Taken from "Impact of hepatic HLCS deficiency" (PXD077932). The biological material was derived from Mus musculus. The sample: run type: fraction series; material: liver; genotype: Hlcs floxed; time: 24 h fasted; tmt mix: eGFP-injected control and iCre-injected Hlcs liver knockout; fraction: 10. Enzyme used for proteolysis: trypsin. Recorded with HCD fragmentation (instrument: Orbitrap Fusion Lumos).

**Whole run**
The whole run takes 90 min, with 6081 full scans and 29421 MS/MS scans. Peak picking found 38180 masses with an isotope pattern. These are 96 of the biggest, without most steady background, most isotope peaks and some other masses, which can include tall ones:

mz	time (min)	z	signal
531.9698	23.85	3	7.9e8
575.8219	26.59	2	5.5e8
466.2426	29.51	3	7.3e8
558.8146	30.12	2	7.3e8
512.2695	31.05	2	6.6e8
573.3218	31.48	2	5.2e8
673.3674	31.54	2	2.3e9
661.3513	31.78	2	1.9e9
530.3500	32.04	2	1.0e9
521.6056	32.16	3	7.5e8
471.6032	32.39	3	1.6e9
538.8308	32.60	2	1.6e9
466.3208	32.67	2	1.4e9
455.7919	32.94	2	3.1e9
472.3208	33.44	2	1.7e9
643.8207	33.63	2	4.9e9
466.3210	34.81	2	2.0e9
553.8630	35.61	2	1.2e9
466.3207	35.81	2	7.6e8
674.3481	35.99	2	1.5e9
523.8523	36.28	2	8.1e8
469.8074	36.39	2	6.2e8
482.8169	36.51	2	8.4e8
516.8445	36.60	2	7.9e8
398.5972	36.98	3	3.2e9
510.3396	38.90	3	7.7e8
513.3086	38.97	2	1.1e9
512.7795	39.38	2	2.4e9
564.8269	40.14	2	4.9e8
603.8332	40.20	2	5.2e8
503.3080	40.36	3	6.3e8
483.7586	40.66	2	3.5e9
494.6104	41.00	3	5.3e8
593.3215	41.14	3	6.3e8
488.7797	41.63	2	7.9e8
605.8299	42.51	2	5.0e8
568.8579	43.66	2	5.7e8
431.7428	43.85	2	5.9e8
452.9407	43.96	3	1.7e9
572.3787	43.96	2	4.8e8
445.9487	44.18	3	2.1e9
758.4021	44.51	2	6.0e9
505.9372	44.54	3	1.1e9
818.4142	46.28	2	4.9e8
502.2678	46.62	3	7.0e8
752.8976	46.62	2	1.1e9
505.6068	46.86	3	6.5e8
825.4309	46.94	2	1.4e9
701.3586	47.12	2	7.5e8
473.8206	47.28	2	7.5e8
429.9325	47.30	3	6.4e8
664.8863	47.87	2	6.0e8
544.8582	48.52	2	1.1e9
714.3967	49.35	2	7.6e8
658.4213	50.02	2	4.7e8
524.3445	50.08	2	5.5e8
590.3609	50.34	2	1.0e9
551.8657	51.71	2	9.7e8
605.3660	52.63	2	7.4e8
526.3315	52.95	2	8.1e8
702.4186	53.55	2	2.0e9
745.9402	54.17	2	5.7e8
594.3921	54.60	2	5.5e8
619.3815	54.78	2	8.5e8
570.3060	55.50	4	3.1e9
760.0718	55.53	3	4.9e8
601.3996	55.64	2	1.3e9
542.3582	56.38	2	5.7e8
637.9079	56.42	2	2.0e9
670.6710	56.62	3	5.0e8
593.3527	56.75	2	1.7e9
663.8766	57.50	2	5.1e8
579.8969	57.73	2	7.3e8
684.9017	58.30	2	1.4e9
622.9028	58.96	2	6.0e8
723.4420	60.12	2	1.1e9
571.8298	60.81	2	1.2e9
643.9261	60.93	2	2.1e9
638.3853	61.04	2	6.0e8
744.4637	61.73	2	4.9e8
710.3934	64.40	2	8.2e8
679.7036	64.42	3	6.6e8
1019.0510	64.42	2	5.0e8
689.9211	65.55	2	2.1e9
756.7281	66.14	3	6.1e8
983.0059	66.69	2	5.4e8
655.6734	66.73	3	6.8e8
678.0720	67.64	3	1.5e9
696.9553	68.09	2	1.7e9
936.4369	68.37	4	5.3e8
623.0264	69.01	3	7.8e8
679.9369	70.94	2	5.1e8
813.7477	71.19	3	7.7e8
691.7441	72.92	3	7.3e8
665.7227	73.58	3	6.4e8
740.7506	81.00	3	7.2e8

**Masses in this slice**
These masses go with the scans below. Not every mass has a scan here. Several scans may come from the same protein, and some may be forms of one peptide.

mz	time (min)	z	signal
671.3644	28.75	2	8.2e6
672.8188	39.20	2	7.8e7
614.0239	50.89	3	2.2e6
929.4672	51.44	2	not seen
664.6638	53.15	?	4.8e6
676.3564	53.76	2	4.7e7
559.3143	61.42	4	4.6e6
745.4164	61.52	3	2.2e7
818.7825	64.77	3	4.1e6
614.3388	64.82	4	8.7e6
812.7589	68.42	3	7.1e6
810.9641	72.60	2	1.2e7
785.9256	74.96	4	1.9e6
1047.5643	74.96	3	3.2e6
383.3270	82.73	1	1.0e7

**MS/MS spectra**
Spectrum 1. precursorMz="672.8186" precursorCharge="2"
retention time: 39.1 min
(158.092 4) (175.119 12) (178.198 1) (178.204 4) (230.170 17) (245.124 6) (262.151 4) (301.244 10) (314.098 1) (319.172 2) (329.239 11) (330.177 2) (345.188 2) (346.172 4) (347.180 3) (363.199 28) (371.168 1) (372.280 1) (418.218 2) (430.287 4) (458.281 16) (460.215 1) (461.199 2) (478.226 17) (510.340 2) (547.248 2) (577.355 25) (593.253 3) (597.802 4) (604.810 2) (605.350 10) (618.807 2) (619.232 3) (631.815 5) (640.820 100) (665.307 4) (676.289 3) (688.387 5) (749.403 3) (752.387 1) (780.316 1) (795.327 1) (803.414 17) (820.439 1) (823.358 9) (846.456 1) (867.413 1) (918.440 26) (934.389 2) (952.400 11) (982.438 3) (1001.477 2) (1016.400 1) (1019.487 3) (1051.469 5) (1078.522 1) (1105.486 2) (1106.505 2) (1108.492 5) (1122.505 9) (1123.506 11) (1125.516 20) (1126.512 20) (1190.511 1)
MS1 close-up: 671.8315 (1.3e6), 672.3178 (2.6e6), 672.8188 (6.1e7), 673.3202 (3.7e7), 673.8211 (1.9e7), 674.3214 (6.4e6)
ID: [+229.1629]-VEFM[+15.9949]DDTSR
Match probability: 99%
Source protein: Small ribosomal subunit protein eS28 (Rps28, P62858)
Peak identities: 158.092 [y1-NH3]; 175.119 [y1]; 230.170 [intact tag]; 245.124 [y2-NH3]; 262.151 [y2]; 301.244 [a1]; 329.239 [b1]; 345.188 [y3-H2O]; 346.172 [y3-NH3]; 363.199 [y3]; 430.287 [a2]; 458.281 [b2]; 460.215 [y4-H2O]; 461.199 [y4-NH3]; 478.226 [y4]; 577.355 [a3]; 593.253 [y5]; 605.350 [b3]; 640.820 [prec-CH4SO(2+)]; 676.289 [y6-CH4SO]; 688.387 [b4-CH4SO]; 752.387 [b4]; 803.414 [b5-CH4SO]; 823.358 [y7-CH4SO]; 867.413 [b5]; 918.440 [b6-CH4SO]; 952.400 [y8-CH4SO]; 982.438 [b6]; 1016.400 [y8]; 1019.487 [b7-CH4SO]

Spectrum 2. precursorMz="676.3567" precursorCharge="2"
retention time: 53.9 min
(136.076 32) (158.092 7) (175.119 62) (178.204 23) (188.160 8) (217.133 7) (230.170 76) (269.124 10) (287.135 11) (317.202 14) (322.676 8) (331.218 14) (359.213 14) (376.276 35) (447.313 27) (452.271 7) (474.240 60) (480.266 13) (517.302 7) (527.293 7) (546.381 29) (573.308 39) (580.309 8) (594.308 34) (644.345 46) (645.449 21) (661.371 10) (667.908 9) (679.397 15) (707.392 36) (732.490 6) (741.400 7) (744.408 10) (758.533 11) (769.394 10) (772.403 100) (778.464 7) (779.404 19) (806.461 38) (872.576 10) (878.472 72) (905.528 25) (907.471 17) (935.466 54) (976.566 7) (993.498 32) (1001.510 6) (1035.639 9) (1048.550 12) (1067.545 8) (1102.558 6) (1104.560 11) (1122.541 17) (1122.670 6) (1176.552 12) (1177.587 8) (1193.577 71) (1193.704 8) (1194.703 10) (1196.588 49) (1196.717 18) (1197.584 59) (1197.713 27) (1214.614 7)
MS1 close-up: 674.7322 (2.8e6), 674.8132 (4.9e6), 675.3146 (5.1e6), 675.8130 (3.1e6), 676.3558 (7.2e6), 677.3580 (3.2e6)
ID: [+229.1629]-EDVAQYIER
Match probability: 99%
Source protein: Alanine aminotransferase 1 (Gpt, Q8QZR5)
Peak identities: 136.076 [Imm-Y]; 158.092 [y1-NH3]; 175.119 [y1]; 230.170 [intact tag]; 287.135 [y2-NH3]; 331.218 [a1]; 359.213 [b1]; 474.240 [b2]; 573.308 [b3]; 580.309 [y4]; 644.345 [b4]; 744.408 [a5]; 772.403 [b5]; 779.404 [y6]; 878.472 [y7]; 907.471 [a6]; 935.466 [b6]; 993.498 [y8]; 1048.550 [b7]; 1177.587 [b8]

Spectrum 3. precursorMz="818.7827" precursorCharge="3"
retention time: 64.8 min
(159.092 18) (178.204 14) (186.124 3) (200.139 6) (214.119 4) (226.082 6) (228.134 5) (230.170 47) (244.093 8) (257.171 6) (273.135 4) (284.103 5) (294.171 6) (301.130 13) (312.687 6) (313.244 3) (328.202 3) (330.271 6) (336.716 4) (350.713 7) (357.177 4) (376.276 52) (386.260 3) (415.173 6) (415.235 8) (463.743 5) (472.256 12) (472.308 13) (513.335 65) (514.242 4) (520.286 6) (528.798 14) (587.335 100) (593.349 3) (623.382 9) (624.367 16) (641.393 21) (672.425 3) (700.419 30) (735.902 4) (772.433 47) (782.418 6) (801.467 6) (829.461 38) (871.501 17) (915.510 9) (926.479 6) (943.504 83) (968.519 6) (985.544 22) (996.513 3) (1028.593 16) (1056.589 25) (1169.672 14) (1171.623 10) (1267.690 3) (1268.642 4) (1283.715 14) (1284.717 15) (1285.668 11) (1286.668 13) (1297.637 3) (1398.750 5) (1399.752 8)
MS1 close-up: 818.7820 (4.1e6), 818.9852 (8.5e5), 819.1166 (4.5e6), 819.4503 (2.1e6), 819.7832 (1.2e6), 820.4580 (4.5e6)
ID: K[+229.1629]NDIENILNWNVMQHK[+229.1629]
Match probability: 70%
Other candidates: [+229.1629]-KNDIENILNWNVMQHK[+229.1629] - 30%
Source protein: Cytoplasmic aconitate hydratase (Aco1, P28271)
Peak identities (top candidate): 159.092 [Imm-W]; 186.124 [int(NV-CO)]; 200.139 [int(NI-CO)]; 214.119 [int(NV)]; 226.082 [int(EN-H2O)]; 228.134 [int(NI)]; 230.170 [intact tag]; 244.093 [int(EN)]; 257.171 [y2(2+)]; 273.135 [int(NW-CO)]; 294.171 [b3(2+)]; 301.130 [int(NW)]; 312.687 [y3-NH3(2+)]; 330.271 [a1]; 350.713 [b4(2+)]; 357.177 [int(IEN)]; 376.276 [y1]; 415.173 [int(NWN)]; 415.235 [b5(2+)]; 463.743 [b6-NH3(2+)]; 472.256 [b6(2+)]; 472.308 [b2]; 513.335 [y2]; 514.242 [int(NWNV)]; 520.286 [b7-NH3(2+)]; 528.798 [b7(2+)]; 587.335 [b3]; 623.382 [y3-H2O]; 624.367 [y3-NH3]; 641.393 [y3]; 672.425 [a4]; 700.419 [b4]; 772.433 [y4]; 801.467 [a5]; 829.461 [b5]; 871.501 [y5]; 915.510 [a6]; 926.479 [b6-NH3]; 943.504 [b6]; 968.519 [y6-NH3]; 985.544 [y6]; 1028.593 [a7]; 1056.589 [b7]; 1169.672 [b8]; 1171.623 [y7]; 1268.642 [y8-NH3]; 1283.715 [b9]; 1284.717 [b9 M+1]; 1285.668 [y8]; 1286.668 [y8 M+1]; 1398.750 [y9]

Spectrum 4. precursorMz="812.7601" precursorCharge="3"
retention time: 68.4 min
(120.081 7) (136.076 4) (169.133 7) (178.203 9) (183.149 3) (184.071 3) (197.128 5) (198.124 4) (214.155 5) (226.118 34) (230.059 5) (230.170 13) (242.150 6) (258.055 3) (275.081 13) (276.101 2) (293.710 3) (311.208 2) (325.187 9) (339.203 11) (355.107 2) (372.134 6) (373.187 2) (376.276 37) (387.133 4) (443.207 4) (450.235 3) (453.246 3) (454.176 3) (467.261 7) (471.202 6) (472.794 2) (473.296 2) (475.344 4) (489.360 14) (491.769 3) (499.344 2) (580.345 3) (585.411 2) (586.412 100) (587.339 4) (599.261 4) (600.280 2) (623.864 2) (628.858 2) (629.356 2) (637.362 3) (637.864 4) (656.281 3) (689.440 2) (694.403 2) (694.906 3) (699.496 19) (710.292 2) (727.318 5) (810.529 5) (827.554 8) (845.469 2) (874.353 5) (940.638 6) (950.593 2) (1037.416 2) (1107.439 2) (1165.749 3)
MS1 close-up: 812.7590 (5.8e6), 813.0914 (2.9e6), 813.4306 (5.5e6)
ID: C[+57.0215]NPVQGAM[+15.9949]YSFPQIQLPLK[+229.1629]
Match probability: 99%
Source protein: Alanine aminotransferase 1 (Gpt, Q8QZR5)
Peak identities: 120.081 [Imm-F]; 136.076 [Imm-Y]; 169.133 [int(PV-CO)]; 197.128 [int(PV)]; 198.124 [int(PQ-CO)]; 214.155 [int(QI-CO)]; 226.118 [int(PQ)]; 230.170 [intact tag]; 242.150 [int(QI)]; 258.055 [b2-NH3]; 275.081 [b2]; 276.101 [int(GAM[+15.9949])]; 293.710 [y3(2+)]; 325.187 [int(PVQ)]; 339.203 [int(PQI)]; 355.107 [b3-NH3]; 372.134 [b3]; 373.187 [int(FPQ)]; 376.276 [y1]; 443.207 [a4]; 453.246 [int(PVQGA)]; 454.176 [b4-NH3]; 467.261 [int(PQIQ)]; 471.202 [b4]; 489.360 [y2]; 580.345 [int(PQIQL)]; 586.412 [y3]; 599.261 [b5]; 600.280 [int(PVQGAM[+15.9949])]; 656.281 [b6]; 699.496 [y4]; 710.292 [b7-NH3]; 727.318 [b7]; 810.529 [y5-NH3]; 827.554 [y5]; 874.353 [b8]; 940.638 [y6]; 1037.416 [b9]; 1165.749 [y8]

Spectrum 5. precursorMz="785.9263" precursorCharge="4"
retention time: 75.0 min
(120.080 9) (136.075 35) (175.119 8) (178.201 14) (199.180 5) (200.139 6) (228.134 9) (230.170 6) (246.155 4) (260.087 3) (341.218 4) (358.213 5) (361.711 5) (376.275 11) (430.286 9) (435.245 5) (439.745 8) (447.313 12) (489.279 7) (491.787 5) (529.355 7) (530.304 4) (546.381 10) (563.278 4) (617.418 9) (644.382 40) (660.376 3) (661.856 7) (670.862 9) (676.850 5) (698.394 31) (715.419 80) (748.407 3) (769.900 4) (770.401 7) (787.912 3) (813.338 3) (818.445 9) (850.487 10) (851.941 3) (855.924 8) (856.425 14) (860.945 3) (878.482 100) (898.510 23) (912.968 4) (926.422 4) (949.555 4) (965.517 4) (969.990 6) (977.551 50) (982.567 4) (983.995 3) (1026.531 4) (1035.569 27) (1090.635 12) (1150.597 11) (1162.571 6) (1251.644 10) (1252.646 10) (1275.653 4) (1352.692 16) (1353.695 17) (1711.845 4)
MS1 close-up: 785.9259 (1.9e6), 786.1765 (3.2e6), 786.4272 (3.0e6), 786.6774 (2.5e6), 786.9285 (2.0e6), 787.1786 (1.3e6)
ID: [+229.1629]-SIVDAYVLLNLGDSVTTDHISPAGNIAR
Match probability: 99%
Source protein: Cytoplasmic aconitate hydratase (Aco1, P28271)
Peak identities: 136.075 [Imm-Y]; 175.119 [y1]; 200.139 [int(LN-CO)]; 228.134 [int(LN)]; 230.170 [intact tag]; 246.155 [y2]; 260.087 [int(GDS)]; 341.218 [int(LLN)]; 430.286 [b2]; 529.355 [b3]; 530.304 [y5]; 644.382 [b4]; 676.850 [y13(2+)]; 698.394 [y7]; 715.419 [b5]; 769.900 [y15(2+)]; 850.487 [a6]; 855.924 [y17(2+)]; 856.425 [y17(2+) M+1]; 878.482 [b6]; 898.510 [y9]; 949.555 [a7]; 977.551 [b7]; 1035.569 [y10]; 1090.635 [b8]; 1150.597 [y11]; 1251.644 [y12]; 1252.646 [y12 M+1]; 1352.692 [y13]; 1353.695 [y13 M+1]

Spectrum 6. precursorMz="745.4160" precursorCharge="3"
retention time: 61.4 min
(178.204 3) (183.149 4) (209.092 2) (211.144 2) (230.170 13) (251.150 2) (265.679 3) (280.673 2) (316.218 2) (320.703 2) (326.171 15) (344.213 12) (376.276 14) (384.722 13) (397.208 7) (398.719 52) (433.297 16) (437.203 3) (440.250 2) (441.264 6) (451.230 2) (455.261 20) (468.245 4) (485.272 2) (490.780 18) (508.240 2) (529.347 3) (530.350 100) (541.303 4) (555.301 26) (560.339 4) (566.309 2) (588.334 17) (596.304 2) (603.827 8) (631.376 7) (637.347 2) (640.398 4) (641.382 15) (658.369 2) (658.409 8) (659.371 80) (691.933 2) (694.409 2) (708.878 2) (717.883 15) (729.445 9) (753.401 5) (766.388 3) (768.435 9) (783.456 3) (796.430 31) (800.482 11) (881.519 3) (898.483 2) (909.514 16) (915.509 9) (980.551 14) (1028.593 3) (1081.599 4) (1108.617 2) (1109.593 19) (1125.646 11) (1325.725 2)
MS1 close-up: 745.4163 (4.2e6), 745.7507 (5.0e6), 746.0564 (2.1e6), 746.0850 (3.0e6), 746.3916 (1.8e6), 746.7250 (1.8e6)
ID: [+229.1629]-NPFAHLAEPLDAAQPGK[+229.1629]
Match probability: 99%
Source protein: Cytoplasmic aconitate hydratase (Aco1, P28271)
Peak identities: 183.149 [int(PL-CO)]; 211.144 [int(PL)]; 230.170 [intact tag]; 251.150 [int(HL)]; 265.679 [y3(2+)]; 316.218 [a1]; 326.171 [int(PLD)]; 344.213 [b1]; 376.276 [y1]; 397.208 [int(PLDA)]; 398.719 [b5(2+)]; 433.297 [y2]; 441.264 [b2]; 451.230 [int(HLAE)]; 455.261 [b6(2+)]; 468.245 [int(PLDAA)]; 490.780 [b7(2+)]; 530.350 [y3]; 555.301 [b8(2+)]; 560.339 [a3]; 566.309 [int(PFAHL)]; 588.334 [b3]; 596.304 [int(PLDAAQ)]; 603.827 [b9(2+)]; 631.376 [a4]; 637.347 [int(PFAHLA)]; 640.398 [y4-H2O]; 641.382 [y4-NH3]; 658.409 [y4]; 659.371 [b4]; 708.878 [b11-H2O(2+)]; 717.883 [b11(2+)]; 729.445 [y5]; 753.401 [b12(2+)]; 768.435 [a5]; 783.456 [y6-NH3]; 796.430 [b5]; 800.482 [y6]; 881.519 [a6]; 898.483 [y7-NH3]; 909.514 [b6]; 915.509 [y7]; 980.551 [b7]; 1028.593 [y8]; 1081.599 [a8]; 1108.617 [y9-NH3]; 1109.593 [b8]; 1125.646 [y9]; 1325.725 [y11]

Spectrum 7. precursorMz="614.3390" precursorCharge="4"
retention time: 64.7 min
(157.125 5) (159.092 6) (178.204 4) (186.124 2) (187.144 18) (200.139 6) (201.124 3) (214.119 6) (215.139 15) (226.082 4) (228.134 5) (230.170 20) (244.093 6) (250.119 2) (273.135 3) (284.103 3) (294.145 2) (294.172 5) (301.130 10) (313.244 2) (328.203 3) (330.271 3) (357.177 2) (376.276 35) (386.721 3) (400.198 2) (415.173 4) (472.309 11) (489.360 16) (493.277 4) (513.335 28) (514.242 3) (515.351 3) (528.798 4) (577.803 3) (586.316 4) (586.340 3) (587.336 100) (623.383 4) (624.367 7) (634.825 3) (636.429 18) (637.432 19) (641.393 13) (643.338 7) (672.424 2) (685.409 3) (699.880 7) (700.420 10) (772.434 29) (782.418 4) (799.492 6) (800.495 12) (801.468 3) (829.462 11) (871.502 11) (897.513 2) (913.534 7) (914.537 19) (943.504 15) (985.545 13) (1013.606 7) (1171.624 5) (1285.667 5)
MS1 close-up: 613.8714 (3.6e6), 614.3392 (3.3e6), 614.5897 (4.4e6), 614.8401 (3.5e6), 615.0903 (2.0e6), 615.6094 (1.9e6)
ID: K[+229.1629]NDIENILNWNVMQHK[+229.1629]
Match probability: 95%
Source protein: Cytoplasmic aconitate hydratase (Aco1, P28271)
Peak identities: 159.092 [Imm-W]; 186.124 [int(NV-CO)]; 200.139 [int(NI-CO)]; 214.119 [int(NV)]; 226.082 [int(EN-H2O)]; 228.134 [int(NI)]; 230.170 [intact tag]; 244.093 [int(EN)]; 273.135 [int(NW-CO)]; 294.172 [b3(2+)]; 301.130 [int(NW)]; 330.271 [a1]; 357.177 [int(IEN)]; 376.276 [y1]; 386.721 [y4(2+)]; 400.198 [int(WNV)]; 415.173 [int(NWN)]; 472.309 [b2]; 493.277 [y6(2+)]; 513.335 [y2]; 514.242 [int(NWNV)]; 528.798 [b7(2+)]; 577.803 [y7-NH3(2+)]; 586.316 [y7(2+)]; 587.336 [b3]; 623.383 [y3-H2O]; 624.367 [y3-NH3]; 634.825 [y8-NH3(2+)]; 641.393 [y3]; 643.338 [y8(2+)]; 672.424 [a4]; 699.880 [y9(2+)]; 700.420 [b4]; 772.434 [y4]; 801.468 [a5]; 829.462 [b5]; 871.502 [y5]; 943.504 [b6]; 985.545 [y6]; 1171.624 [y7]; 1285.667 [y8]

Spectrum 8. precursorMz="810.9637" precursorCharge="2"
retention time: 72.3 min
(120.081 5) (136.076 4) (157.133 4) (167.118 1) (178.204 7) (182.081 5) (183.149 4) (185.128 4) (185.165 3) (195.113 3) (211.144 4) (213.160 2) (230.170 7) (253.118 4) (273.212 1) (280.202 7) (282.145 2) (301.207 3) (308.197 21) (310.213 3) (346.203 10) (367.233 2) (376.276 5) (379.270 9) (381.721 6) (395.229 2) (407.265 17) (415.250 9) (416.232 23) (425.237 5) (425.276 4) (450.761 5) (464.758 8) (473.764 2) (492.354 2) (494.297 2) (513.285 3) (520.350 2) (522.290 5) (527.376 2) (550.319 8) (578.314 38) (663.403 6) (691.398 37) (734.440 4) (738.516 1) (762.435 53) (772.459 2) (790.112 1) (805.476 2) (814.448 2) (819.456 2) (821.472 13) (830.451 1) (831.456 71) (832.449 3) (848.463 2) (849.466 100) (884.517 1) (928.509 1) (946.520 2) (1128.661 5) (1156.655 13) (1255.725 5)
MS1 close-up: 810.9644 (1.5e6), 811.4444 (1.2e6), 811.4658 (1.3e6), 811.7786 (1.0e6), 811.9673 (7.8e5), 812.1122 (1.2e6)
ID: [+229.1629]-ANYLASPPLVIAY
Match probability: 99%
Source protein: Cytoplasmic aconitate hydratase (Aco1, P28271)
Peak identities: 136.076 [Imm-Y]; 157.133 [int(LA-CO)]; 167.118 [int(PP-CO)]; 182.081 [y1]; 183.149 [int(PL-CO)]; 185.128 [int(LA)]; 185.165 [int(LV-CO)]; 195.113 [int(PP)]; 211.144 [int(PL)]; 213.160 [int(LV)]; 230.170 [intact tag]; 253.118 [y2]; 273.212 [a1]; 282.145 [int(SPP)]; 301.207 [b1]; 308.197 [int(PPL)]; 310.213 [int(PLV)]; 395.229 [int(SPPL)]; 407.265 [int(PPLV)]; 415.250 [b2]; 520.350 [int(PPLVI)]; 550.319 [a3]; 578.314 [b3]; 663.403 [a4]; 691.398 [b4]; 734.440 [a5]; 762.435 [b5]; 772.459 [y7]; 821.472 [a6]; 831.456 [b6-H2O]; 849.466 [b6]; 928.509 [b7-H2O]; 946.520 [b7]; 1128.661 [a9]; 1156.655 [b9]; 1255.725 [b10]

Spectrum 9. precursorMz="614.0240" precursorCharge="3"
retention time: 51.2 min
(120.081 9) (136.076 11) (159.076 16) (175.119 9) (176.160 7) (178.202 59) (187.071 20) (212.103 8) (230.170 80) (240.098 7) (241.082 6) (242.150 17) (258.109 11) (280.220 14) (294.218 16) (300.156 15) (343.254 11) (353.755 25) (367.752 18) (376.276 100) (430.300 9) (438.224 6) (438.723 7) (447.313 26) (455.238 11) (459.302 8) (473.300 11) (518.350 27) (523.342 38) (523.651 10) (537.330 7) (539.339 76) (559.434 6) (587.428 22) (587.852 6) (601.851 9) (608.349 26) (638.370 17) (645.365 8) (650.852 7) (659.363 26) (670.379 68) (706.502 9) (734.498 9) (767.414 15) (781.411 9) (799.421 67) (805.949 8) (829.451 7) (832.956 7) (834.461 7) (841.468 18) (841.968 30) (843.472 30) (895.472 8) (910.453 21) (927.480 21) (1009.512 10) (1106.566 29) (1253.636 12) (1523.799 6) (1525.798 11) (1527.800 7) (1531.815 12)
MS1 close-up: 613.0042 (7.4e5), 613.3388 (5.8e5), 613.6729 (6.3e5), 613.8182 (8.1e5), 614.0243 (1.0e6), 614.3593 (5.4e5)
ID: [+229.1629]-K[+229.1629]FPNQEDFK[+229.1629]
Match probability: 99%
Source protein: 2-methoxy-6-polyprenyl-1,4-benzoquinol methylase, mitochondrial (Coq5, Q9CXI0)
Peak identities: 120.081 [Imm-F]; 230.170 [intact tag]; 294.218 [b1(2+)]; 367.752 [b2(2+)]; 376.276 [y1]; 473.300 [b4(2+)]; 523.342 [y2]; 537.330 [b5(2+)]; 559.434 [a1]; 587.428 [b1]; 601.851 [b6(2+)]; 608.349 [prec-NH3(3+)]; 638.370 [y3]; 650.852 [b7-NH3(2+)]; 659.363 [b7(2+)]; 706.502 [a2]; 734.498 [b2]; 767.414 [y4]; 895.472 [y5]; 1009.512 [y6]; 1106.566 [y7]; 1253.636 [y8]

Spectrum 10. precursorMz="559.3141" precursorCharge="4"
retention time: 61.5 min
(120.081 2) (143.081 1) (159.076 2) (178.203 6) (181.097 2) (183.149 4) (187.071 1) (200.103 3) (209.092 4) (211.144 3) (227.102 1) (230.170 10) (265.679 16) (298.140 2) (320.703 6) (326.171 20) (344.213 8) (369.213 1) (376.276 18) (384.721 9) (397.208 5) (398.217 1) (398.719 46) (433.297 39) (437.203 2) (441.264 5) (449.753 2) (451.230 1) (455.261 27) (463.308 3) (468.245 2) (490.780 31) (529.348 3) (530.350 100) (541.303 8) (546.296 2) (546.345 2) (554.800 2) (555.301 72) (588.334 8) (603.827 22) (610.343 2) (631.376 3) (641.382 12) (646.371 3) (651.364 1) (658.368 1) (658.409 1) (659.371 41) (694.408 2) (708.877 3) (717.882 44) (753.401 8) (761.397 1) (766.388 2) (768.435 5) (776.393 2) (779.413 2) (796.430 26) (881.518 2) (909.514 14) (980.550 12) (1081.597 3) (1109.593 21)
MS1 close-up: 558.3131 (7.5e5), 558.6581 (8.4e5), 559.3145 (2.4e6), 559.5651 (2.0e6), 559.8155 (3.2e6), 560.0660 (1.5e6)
Same neutral mass as scan 6, in a different charge state and at about the same time. Shared peaks include scan 6's b9(2+), b11(2+), b12(2+), y1, y2, y3, y3(2+) and y4.
ID: [+229.1629]-NPFAHLAEPLDAAQPGK[+229.1629]
Match probability: 99%
Source protein: Cytoplasmic aconitate hydratase (Aco1, P28271)
Peak identities: 120.081 [Imm-F]; 143.081 [int(AA)]; 159.076 [int(DA-CO)]; 183.149 [int(PL-CO)]; 187.071 [int(DA)]; 200.103 [int(AQ)]; 209.092 [int(EP-H2O)]; 211.144 [int(PL)]; 227.102 [int(EP)]; 230.170 [intact tag]; 265.679 [y3(2+)]; 298.140 [int(AEP)]; 326.171 [int(PLD)]; 344.213 [b1]; 376.276 [y1]; 397.208 [int(PLDA)]; 398.719 [b5(2+)]; 433.297 [y2]; 441.264 [b2]; 451.230 [int(HLAE)]; 455.261 [b6(2+)]; 468.245 [int(PLDAA)]; 490.780 [b7(2+)]; 530.350 [y3]; 546.296 [b8-H2O(2+)]; 555.301 [b8(2+)]; 588.334 [b3]; 603.827 [b9(2+)]; 631.376 [a4]; 641.382 [y4-NH3]; 651.364 [b10-H2O(2+)]; 658.409 [y4]; 659.371 [b4]; 708.877 [b11-H2O(2+)]; 717.882 [b11(2+)]; 753.401 [b12(2+)]; 768.435 [a5]; 796.430 [b5]; 881.518 [a6]; 909.514 [b6]; 980.550 [b7]; 1081.597 [a8]; 1109.593 [b8]

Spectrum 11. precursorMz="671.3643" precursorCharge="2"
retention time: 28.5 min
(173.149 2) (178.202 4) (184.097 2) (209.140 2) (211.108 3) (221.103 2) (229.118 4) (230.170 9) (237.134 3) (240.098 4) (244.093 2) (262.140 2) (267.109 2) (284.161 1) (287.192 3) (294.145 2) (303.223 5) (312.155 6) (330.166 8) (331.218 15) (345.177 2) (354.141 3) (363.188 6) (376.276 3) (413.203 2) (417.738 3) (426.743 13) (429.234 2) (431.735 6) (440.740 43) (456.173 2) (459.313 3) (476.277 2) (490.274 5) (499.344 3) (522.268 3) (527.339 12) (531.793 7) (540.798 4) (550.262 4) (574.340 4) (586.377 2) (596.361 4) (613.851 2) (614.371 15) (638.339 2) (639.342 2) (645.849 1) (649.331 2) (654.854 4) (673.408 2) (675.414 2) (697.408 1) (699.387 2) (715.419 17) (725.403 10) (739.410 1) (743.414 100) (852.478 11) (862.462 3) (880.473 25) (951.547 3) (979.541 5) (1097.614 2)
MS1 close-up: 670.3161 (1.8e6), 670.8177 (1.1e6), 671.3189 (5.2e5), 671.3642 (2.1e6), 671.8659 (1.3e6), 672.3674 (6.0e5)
ID: unassigned

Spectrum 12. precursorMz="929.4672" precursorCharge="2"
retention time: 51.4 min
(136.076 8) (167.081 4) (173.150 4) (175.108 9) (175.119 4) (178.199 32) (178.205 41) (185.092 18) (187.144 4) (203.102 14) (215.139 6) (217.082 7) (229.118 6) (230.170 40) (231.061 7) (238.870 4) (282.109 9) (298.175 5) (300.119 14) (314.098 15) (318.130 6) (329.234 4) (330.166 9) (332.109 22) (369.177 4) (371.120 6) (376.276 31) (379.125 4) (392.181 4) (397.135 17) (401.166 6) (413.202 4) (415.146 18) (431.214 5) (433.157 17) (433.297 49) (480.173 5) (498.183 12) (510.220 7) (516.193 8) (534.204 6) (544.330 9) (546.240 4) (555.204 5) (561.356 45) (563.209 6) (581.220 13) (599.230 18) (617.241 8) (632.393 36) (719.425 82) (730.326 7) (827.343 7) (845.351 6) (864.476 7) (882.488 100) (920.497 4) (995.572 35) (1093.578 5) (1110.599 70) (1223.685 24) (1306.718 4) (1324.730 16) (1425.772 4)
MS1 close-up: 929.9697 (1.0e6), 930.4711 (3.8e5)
ID: TTDDTTIDIYSAQGK[+229.1629]
Match probability: 99%
Source protein: tRNA (guanine(27)-N(2))-dimethyltransferase (Trmt1l, A2RSY6)
Peak identities: 136.076 [Imm-Y]; 175.108 [a2]; 185.092 [b2-H2O]; 187.144 [int(TI-CO)]; 203.102 [b2]; 215.139 [int(TI)]; 217.082 [int(TD)]; 229.118 [int(ID)]; 230.170 [intact tag]; 231.061 [int(DD)]; 300.119 [b3-H2O]; 314.098 [int(TDD-H2O)]; 318.130 [b3]; 330.166 [int(TID)]; 332.109 [int(TDD)]; 376.276 [y1]; 392.181 [int(DIY)]; 415.146 [b4-H2O]; 431.214 [int(DTTI)]; 433.157 [b4]; 433.297 [y2]; 516.193 [b5-H2O]; 534.204 [b5]; 544.330 [y3-NH3]; 561.356 [y3]; 617.241 [b6-H2O]; 632.393 [y4]; 719.425 [y5]; 730.326 [b7-H2O]; 845.351 [b8-H2O]; 864.476 [y6-H2O]; 882.488 [y6]; 995.572 [y7]; 1093.578 [y8-NH3]; 1110.599 [y8]; 1223.685 [y9]; 1306.718 [y10-H2O]; 1324.730 [y10]; 1425.772 [y11]

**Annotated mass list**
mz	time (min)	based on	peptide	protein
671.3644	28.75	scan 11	not assigned	-
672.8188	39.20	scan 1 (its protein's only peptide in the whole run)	[+229.1629]-VEFM[+15.9949]DDTSR	Rps28 (rests on one peptide)
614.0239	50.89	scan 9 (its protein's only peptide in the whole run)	[+229.1629]-K[+229.1629]FPNQEDFK[+229.1629]	Coq5 (rests on one peptide)
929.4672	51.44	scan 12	TTDDTTIDIYSAQGK[+229.1629]	Trmt1l
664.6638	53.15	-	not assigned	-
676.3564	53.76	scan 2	[+229.1629]-EDVAQYIER	Gpt
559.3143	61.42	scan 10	[+229.1629]-NPFAHLAEPLDAAQPGK[+229.1629]	Aco1
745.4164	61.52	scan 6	[+229.1629]-NPFAHLAEPLDAAQPGK[+229.1629]	Aco1
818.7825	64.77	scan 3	K[+229.1629]NDIENILNWNVMQHK[+229.1629] (site uncertain)	Aco1
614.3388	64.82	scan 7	K[+229.1629]NDIENILNWNVMQHK[+229.1629]	Aco1
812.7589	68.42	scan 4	C[+57.0215]NPVQGAM[+15.9949]YSFPQIQLPLK[+229.1629]	Gpt
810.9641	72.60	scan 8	[+229.1629]-ANYLASPPLVIAY	Aco1
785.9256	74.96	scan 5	[+229.1629]-SIVDAYVLLNLGDSVTTDHISPAGNIAR	Aco1
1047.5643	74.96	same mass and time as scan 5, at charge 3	[+229.1629]-SIVDAYVLLNLGDSVTTDHISPAGNIAR	Aco1
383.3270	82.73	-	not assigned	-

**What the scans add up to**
- Scans 2 and 4: 2 peptides of Alanine aminotransferase 1 (Gpt, Q8QZR5). These scans cover residues 134-142 and 405-423 of its 496 residues.
- Scans 3, 5, 6, 7, 8 and 10: 4 peptides of Cytoplasmic aconitate hydratase (Aco1, P28271). These scans cover residues 3-19, 57-72, 548-560 and 661-688 of its 889 residues.